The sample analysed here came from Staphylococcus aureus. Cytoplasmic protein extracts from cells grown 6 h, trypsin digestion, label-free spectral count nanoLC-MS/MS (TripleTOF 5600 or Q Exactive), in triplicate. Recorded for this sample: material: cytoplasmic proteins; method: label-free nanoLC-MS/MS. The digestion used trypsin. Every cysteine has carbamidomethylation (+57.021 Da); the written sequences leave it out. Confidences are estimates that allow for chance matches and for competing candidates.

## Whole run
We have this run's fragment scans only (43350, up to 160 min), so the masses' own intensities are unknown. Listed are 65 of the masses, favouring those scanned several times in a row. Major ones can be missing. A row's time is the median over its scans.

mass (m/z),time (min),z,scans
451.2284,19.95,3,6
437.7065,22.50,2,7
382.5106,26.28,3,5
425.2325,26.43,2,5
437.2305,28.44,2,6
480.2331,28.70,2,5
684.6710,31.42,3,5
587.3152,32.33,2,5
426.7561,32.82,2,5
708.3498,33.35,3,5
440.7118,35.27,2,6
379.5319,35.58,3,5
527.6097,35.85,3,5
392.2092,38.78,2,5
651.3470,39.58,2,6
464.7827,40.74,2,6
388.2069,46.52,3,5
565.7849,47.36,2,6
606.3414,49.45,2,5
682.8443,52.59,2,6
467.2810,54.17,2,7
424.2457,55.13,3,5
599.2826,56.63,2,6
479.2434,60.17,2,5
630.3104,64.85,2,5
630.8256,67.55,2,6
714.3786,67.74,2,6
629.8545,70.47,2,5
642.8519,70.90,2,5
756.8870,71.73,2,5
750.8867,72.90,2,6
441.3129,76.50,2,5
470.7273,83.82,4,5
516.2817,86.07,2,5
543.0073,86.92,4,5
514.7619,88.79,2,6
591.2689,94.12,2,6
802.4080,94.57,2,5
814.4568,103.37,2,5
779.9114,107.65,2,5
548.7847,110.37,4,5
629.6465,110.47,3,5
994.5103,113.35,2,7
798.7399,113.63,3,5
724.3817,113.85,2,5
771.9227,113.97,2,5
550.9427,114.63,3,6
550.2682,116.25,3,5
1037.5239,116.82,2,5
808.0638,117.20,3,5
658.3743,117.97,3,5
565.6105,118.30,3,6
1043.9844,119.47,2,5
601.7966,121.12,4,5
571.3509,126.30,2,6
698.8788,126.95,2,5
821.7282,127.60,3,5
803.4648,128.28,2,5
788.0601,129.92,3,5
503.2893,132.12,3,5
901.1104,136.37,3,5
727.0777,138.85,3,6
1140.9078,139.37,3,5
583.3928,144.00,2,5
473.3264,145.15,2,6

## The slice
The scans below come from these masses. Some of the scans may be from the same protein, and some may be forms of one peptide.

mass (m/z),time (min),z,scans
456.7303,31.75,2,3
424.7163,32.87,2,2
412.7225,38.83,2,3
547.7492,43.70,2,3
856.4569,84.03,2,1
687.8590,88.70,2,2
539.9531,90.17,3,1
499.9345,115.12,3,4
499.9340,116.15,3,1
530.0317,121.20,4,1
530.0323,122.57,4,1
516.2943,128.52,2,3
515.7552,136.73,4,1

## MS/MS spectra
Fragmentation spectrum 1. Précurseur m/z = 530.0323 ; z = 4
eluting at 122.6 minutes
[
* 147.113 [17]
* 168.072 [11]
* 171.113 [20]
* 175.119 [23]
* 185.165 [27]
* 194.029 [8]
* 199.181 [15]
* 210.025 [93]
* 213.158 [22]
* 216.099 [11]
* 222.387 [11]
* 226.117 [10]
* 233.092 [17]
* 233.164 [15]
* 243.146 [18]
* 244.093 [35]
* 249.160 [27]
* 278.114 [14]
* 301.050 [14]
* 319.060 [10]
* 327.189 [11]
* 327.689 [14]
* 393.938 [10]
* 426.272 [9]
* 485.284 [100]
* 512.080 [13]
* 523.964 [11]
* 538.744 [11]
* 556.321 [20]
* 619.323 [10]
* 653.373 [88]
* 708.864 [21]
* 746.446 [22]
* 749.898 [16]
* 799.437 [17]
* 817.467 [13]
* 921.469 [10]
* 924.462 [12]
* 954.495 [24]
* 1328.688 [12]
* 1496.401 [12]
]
Peptide call: YNKLQEHAIVMHPAPVNR
Confidence: good
Explained peaks: 175.119 is y1; 485.284 is y4; 243.146 is y4^2; 556.321 is y5; 653.373 is y6; 327.189 is y6^2; 921.469 is y8; 278.114 is b2

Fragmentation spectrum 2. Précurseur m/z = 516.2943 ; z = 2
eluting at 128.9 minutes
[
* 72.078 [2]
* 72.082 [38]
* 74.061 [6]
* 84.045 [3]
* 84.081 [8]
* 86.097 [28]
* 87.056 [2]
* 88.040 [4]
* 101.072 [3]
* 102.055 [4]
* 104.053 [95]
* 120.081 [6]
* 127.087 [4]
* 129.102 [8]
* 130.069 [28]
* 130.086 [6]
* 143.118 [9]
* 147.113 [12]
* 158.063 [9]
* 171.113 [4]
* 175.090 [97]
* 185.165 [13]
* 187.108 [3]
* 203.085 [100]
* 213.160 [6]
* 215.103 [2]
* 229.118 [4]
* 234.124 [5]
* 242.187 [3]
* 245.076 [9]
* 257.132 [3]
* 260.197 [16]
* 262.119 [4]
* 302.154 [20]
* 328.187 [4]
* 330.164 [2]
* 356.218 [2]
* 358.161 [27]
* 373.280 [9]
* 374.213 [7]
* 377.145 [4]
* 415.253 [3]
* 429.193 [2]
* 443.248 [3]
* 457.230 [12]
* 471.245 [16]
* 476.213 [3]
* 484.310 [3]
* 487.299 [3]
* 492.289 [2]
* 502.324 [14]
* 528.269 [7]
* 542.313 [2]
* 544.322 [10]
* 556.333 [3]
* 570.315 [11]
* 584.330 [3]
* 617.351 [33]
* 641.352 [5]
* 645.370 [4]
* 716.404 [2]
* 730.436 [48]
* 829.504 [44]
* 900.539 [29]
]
Peptide call: MAVIDELLK
Confidence: firm
Explained peaks: 147.113 is y1; 260.197 is y2; 373.280 is y3; 502.324 is y4; 617.351 is y5; 730.436 is y6; 829.504 is y7; 415.253 is y7^2; 900.539 is y8; 203.085 is b2; 302.154 is b3; 129.102 is y1-H2O; 130.086 is y1-NH3; 242.187 is y2-H2O; 484.310 is y4-H2O; 175.090 is a2; 143.118 is int. AV-CO; 171.113 is int. AV; 185.165 is int. VI-CO; 213.160 is int. VI; 229.118 is int. ID; 245.076 is int. DE; 328.187 is int. VID; 356.218 is int. ELL; 358.161 is int. IDE; 457.230 is int. VIDE; 471.245 is int. IDEL; 72.082 is imm(V); 84.045 is imm(E-H2O); 84.081 is imm(K-NH3); 86.097 is imm(L/I); 88.040 is imm(D); 102.055 is imm(E); 104.053 is imm(M)

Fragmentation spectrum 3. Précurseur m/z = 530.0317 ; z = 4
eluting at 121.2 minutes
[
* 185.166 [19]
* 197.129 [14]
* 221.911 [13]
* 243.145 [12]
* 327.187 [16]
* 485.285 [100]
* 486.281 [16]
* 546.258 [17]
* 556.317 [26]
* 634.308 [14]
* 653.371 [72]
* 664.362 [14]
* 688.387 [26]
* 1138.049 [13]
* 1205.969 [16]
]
Same precursor as scan 1. Shared peaks include scan 1's y4, y4^2, y5, y6 and y6^2.
Peptide call: YNKLQEHAIVMHPAPVNR
Confidence: tentative
Explained peaks: 485.285 is y4; 243.145 is y4^2; 556.317 is y5; 653.371 is y6; 327.187 is y6^2; 197.129 is int. PV

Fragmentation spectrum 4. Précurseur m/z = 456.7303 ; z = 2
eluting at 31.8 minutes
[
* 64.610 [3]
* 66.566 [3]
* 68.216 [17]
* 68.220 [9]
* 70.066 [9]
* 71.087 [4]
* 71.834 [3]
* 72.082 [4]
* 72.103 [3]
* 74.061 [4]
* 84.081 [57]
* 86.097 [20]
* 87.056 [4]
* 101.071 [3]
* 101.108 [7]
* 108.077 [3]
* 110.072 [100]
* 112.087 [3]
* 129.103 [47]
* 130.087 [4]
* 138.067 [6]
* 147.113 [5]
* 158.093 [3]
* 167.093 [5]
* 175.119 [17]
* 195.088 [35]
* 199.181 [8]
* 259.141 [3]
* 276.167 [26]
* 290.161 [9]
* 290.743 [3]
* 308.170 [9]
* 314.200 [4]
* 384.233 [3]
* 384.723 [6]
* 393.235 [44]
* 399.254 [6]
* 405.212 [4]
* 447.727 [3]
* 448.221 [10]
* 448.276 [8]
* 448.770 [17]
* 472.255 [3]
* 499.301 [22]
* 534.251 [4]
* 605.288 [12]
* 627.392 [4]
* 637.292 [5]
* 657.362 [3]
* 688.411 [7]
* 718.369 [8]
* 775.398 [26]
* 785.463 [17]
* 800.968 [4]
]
Peptide call: HGLAEETR
Confidence: firm
Explained peaks: 175.119 is y1; 276.167 is y2; 405.212 is y3; 534.251 is y4; 605.288 is y5; 718.369 is y6; 775.398 is y7; 195.088 is b2; 308.170 is b3; 637.292 is b6; 158.093 is y1-NH3; 259.141 is y2-NH3; 290.161 is b3-H2O; 167.093 is a2; 447.727 is p-H2O^2; 448.221 is p-NH3^2; 74.061 is imm(T); 86.097 is imm(L/I); 110.072 is imm(H); 112.087 is imm(R-NH3)

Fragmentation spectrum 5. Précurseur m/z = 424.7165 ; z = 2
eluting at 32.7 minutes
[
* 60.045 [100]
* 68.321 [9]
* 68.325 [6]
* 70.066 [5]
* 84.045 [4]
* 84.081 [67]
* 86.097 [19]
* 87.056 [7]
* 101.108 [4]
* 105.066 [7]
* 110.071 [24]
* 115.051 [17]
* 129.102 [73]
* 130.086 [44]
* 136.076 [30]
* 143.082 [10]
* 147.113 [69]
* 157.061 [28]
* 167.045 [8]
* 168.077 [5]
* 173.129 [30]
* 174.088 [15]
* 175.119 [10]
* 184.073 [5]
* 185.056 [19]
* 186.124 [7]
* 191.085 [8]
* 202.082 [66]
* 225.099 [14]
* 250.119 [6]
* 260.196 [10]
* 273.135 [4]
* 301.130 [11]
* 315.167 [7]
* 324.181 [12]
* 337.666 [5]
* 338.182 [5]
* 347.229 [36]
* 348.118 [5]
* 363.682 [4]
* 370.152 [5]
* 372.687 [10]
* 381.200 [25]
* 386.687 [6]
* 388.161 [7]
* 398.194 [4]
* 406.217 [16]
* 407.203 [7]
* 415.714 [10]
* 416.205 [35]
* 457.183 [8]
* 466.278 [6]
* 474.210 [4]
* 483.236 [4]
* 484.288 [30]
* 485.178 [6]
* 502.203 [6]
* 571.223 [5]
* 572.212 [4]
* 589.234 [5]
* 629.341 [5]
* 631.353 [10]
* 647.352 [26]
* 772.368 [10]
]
Peptide call: SNYHSLK
Confidence: firm
Explained peaks: 147.113 is y1; 260.196 is y2; 347.229 is y3; 484.288 is y4; 647.352 is y5; 324.181 is y5^2; 381.200 is y6^2; 202.082 is b2; 502.203 is b4; 589.234 is b5; 129.102 is y1-H2O; 130.086 is y1-NH3; 466.278 is y4-H2O; 629.341 is y5-H2O; 372.687 is y6-NH3^2; 184.073 is b2-H2O; 185.056 is b2-NH3; 348.118 is b3-NH3; 485.178 is b4-NH3; 571.223 is b5-H2O; 572.212 is b5-NH3; 60.045 is a1; 174.088 is a2; 474.210 is a4; 415.714 is p-H2O^2; 416.205 is p-NH3^2; 225.099 is int. HS; 273.135 is int. YH-CO; 301.130 is int. YH; 338.182 is int. HSL; 370.152 is int. YHS-H2O; 388.161 is int. YHS; 84.081 is imm(K-NH3); 86.097 is imm(L/I); 87.056 is imm(N); 101.108 is imm(K); 110.071 is imm(H); 136.076 is imm(Y)

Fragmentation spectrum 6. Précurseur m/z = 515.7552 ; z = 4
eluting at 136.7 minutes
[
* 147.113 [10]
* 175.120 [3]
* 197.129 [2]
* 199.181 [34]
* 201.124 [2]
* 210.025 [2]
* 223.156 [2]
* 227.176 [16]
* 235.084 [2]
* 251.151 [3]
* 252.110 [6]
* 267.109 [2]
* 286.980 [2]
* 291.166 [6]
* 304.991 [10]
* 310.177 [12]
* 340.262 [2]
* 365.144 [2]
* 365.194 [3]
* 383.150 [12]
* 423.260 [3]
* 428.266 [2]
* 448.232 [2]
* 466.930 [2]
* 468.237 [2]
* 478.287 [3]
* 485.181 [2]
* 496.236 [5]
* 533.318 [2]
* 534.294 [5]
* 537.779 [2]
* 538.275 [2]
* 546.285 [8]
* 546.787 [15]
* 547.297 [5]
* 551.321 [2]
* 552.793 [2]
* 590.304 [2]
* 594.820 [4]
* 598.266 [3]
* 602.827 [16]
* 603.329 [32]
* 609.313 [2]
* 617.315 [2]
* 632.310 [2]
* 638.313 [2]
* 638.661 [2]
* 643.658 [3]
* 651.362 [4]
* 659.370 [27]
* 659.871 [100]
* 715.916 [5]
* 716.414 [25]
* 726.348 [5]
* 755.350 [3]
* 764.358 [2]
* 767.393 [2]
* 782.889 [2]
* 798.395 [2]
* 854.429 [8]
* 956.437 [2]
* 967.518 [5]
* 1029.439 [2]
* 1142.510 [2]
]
Peptide call: MNHLLSMEHLSTDQIYK
Confidence: firm
Explained peaks: 147.113 is y1; 310.177 is y2; 423.260 is y3; 551.321 is y4; 767.393 is y6; 854.429 is y7; 967.518 is y8; 552.793 is y9^2; 617.315 is y10^2; 726.348 is y12^2; 782.889 is y13^2; 643.658 is y16^3; 383.150 is b3; 496.236 is b4; 609.313 is b5; 956.437 is b8; 755.350 is b13^2; 534.294 is y4-NH3; 365.144 is b3-H2O; 638.313 is b11-H2O^2; 468.237 is a4

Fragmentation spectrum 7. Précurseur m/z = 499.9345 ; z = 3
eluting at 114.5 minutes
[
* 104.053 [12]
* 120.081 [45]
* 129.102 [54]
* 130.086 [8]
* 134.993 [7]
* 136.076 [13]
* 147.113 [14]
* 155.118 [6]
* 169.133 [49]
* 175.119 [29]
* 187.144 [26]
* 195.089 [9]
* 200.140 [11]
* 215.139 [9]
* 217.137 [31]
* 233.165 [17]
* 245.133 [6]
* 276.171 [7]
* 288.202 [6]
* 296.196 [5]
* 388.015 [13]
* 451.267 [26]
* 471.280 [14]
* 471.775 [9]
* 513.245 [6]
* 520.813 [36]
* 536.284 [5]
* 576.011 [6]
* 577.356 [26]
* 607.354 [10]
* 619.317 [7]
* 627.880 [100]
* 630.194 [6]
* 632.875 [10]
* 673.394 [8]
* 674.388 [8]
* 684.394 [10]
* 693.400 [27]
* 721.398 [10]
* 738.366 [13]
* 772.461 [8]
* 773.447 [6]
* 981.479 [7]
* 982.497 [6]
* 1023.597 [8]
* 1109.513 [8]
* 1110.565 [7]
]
Peptide call: IFKQMENGVYLR
Confidence: firm
Explained peaks: 175.119 is y1; 288.202 is y2; 451.267 is y3; 607.354 is y5; 721.398 is y6; 981.479 is y8; 619.317 is y10^2; 233.165 is a2; 104.053 is imm(M); 120.081 is imm(F); 136.076 is imm(Y)

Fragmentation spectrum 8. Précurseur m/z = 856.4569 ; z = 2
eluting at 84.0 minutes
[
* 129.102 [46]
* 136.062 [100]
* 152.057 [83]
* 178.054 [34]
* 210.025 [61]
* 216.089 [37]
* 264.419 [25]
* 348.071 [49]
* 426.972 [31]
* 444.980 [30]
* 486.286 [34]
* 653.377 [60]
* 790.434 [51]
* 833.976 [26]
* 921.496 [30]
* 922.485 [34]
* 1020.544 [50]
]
Peptide call: LQEHAIVMHPAPVNR
Confidence: tentative
Explained peaks: 653.377 is y6; 790.434 is y7; 1020.544 is y9; 922.485 is b8

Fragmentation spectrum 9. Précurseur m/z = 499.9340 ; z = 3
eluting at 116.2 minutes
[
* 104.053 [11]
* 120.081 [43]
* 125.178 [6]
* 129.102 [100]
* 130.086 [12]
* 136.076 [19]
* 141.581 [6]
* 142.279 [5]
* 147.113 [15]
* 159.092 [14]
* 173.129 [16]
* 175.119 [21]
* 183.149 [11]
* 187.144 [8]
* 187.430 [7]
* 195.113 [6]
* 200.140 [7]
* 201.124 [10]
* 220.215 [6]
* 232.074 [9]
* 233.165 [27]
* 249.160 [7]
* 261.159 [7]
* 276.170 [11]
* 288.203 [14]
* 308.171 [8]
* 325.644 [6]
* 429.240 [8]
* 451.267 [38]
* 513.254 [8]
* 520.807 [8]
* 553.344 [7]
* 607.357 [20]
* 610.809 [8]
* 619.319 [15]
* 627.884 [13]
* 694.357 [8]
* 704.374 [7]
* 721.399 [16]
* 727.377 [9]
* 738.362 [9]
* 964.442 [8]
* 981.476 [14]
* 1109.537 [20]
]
The same precursor as scan 7, but 2 min later. Recurring here: that scan's y1, y2, y3, y5, y6, y8 and y10^2.
Peptide call: IFKQMENGVYLR
Confidence: firm
Explained peaks: 175.119 is y1; 288.203 is y2; 451.267 is y3; 607.357 is y5; 721.399 is y6; 981.476 is y8; 1109.537 is y9; 619.319 is y10^2; 261.159 is b2; 704.374 is y6-NH3; 964.442 is y8-NH3; 610.809 is y10-NH3^2; 233.165 is a2; 276.170 is int. FK; 104.053 is imm(M); 120.081 is imm(F); 136.076 is imm(Y)

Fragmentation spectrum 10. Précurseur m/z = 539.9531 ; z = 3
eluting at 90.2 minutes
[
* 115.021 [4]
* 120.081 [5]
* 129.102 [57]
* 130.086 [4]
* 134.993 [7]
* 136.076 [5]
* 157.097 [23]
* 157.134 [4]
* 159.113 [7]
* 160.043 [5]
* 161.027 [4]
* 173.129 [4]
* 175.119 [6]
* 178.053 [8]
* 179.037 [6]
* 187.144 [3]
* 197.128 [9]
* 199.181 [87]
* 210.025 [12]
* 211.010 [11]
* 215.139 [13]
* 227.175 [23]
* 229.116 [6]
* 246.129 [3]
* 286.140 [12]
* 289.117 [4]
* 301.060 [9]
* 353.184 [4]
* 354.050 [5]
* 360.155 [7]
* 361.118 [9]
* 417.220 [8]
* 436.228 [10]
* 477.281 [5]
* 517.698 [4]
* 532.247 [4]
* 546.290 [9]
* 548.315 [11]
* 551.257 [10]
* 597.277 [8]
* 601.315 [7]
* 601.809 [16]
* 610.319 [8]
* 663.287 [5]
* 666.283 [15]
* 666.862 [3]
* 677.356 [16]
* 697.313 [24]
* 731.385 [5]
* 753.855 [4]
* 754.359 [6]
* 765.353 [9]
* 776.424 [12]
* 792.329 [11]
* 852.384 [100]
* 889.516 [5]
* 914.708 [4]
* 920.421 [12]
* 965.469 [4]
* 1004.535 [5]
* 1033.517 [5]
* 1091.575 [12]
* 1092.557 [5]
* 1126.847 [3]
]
Peptide call: GVEIQSDLVEASKSR
Confidence: firm
Explained peaks: 175.119 is y1; 477.281 is y4; 548.315 is y5; 677.356 is y6; 776.424 is y7; 889.516 is y8; 1004.535 is y9; 1091.575 is y10; 546.290 is y10^2; 610.319 is y11^2; 666.862 is y12^2; 731.385 is y13^2; 157.097 is b2; 286.140 is b3; 601.315 is y11-H2O^2; 601.809 is y11-NH3^2; 129.102 is a2
Probable second peptide in the scan: LISVDDNFR (2+, m/z 539.78): 227.175 is b2; 436.228 is y3; 551.257 is y4; 666.283 is y5; 765.353 is y6; 852.384 is y7; 965.469 is y8

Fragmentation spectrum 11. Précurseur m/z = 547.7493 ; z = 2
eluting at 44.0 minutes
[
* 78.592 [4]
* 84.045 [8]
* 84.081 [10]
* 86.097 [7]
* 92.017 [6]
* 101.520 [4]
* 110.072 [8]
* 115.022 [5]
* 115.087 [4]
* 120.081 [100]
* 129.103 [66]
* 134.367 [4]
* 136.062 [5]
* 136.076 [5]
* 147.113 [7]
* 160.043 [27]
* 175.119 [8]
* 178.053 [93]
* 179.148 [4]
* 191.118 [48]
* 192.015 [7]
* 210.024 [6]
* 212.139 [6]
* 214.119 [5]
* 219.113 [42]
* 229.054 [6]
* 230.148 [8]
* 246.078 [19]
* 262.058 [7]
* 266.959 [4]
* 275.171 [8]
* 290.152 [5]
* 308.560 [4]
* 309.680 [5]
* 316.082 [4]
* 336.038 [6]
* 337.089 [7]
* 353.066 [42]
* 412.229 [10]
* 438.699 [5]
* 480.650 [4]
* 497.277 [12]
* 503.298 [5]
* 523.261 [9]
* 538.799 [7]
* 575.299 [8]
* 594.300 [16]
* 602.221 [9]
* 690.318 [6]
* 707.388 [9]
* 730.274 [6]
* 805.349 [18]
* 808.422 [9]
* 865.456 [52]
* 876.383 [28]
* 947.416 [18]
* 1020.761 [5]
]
Peptide call: FAADDYHQK
Confidence: firm
Explained peaks: 147.113 is y1; 275.171 is y2; 412.229 is y3; 575.299 is y4; 690.318 is y5; 805.349 is y6; 876.383 is y7; 438.699 is y7^2; 947.416 is y8; 219.113 is b2; 290.152 is b3; 129.103 is y1-H2O; 191.118 is a2; 84.045 is imm(Q-NH3); 84.081 is imm(K-NH3); 110.072 is imm(H); 120.081 is imm(F); 136.076 is imm(Y)
Probable second peptide in the scan: TKGTIAGQYR (2+, m/z 547.80): 175.119 is y1; 230.148 is b2; 523.261 is y4; 594.300 is y5; 707.388 is y6; 865.456 is y8

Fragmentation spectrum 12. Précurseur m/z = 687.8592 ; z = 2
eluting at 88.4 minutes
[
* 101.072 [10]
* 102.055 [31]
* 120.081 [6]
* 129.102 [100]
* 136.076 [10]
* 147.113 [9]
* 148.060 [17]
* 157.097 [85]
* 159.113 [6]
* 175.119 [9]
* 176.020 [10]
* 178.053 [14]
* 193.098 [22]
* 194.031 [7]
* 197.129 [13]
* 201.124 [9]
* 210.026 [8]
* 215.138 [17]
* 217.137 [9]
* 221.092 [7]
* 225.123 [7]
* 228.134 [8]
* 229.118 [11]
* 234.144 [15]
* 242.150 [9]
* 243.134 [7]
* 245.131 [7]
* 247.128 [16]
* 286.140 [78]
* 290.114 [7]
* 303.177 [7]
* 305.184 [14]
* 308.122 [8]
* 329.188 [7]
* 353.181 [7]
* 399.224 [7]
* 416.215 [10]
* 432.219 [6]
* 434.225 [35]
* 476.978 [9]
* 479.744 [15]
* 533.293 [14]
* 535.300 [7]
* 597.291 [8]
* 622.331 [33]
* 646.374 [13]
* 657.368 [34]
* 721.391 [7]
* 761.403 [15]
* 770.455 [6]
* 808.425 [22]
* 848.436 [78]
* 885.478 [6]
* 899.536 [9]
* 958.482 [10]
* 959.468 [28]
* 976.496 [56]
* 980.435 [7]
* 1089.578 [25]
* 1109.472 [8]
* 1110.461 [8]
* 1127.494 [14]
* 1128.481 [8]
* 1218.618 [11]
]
Compared with scan 10, the neutral mass is about 243.13 Da lighter. Recurring here: that scan's b2 and b3. Shifted by that mass: that scan's y4 to 234.144 (y2 here), y5 to 305.184 (y3 here), y6 to 434.225 (y4 here), y7 to 533.293 (y5 here), y8 to 646.374 (y6 here).
Peptide call: GVEIQSDLVEASK
Confidence: firm
Explained peaks: 147.113 is y1; 234.144 is y2; 305.184 is y3; 434.225 is y4; 533.293 is y5; 646.374 is y6; 761.403 is y7; 848.436 is y8; 976.496 is y9; 1089.578 is y10; 1218.618 is y11; 157.097 is b2; 286.140 is b3; 399.224 is b4; 416.215 is y4-H2O; 958.482 is y9-H2O; 959.468 is y9-NH3; 479.744 is y9-H2O^2; 597.291 is b6-NH3; 129.102 is a2; 201.124 is int. VE-CO; 215.138 is int. EI-CO; 225.123 is int. EI-H2O; 229.118 is int. VE; 242.150 is int. IQ; 243.134 is int. EI; 101.072 is imm(Q); 102.055 is imm(E)

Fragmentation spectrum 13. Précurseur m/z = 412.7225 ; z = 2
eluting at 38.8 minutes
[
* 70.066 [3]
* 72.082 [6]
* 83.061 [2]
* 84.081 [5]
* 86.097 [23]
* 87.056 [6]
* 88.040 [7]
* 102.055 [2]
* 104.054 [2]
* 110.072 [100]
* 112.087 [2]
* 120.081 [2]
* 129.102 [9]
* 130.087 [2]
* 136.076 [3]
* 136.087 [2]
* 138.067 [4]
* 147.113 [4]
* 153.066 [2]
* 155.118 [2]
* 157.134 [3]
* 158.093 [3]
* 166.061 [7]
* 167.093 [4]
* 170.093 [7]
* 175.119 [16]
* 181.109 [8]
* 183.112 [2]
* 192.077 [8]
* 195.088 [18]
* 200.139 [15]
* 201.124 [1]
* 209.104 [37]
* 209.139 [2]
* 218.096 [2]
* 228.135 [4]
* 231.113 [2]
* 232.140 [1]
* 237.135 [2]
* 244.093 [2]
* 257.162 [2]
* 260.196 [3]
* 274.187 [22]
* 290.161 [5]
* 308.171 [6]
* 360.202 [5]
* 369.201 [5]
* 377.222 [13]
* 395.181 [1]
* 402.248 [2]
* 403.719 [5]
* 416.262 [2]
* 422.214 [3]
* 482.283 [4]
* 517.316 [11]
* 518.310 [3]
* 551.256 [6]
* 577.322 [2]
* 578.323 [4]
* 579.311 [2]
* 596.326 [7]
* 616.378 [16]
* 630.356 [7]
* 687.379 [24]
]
Peptide call: HGLNEVR
Confidence: firm
Explained peaks: 175.119 is y1; 274.187 is y2; 630.356 is y5; 687.379 is y6; 195.088 is b2; 308.171 is b3; 422.214 is b4; 551.256 is b5; 158.093 is y1-NH3; 257.162 is y2-NH3; 290.161 is b3-H2O; 167.093 is a2; 403.719 is p-H2O^2; 200.139 is int. LN-CO; 228.135 is int. LN; 244.093 is int. NE; 72.082 is imm(V); 86.097 is imm(L/I); 87.056 is imm(N); 102.055 is imm(E); 110.072 is imm(H); 112.087 is imm(R-NH3)

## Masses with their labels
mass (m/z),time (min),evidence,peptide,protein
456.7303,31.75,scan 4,HGLAEETR,pyrB
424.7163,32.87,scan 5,SNYHSLK,pyrB
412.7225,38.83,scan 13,HGLNEVR,pyrB
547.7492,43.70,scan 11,FAADDYHQK,pyrB
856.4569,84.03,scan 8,LQEHAIVMHPAPVNR (uncertain),"pyrB, if the peptide is right"
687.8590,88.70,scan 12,GVEIQSDLVEASK,pyrB
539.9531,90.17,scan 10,GVEIQSDLVEASKSR,pyrB
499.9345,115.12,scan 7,IFKQMENGVYLR,pyrB
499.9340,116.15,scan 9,IFKQMENGVYLR,pyrB
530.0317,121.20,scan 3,YNKLQEHAIVMHPAPVNR (uncertain),"pyrB, if the peptide is right"
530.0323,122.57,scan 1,YNKLQEHAIVMHPAPVNR,pyrB
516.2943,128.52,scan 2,MAVIDELLK,pyrB
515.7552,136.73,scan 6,MNHLLSMEHLSTDQIYK,pyrB

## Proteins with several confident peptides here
- Scans 1, 2, 4, 5, 6, 7, 9, 10, 11, 12 and 13: 10 peptides of Aspartate carbamoyltransferase catalytic subunit (pyrB, P65617). These scans cover residues 1-17, 164-170 and 216-293 of its 293 residues. Scans 3 and 8 may belong here too.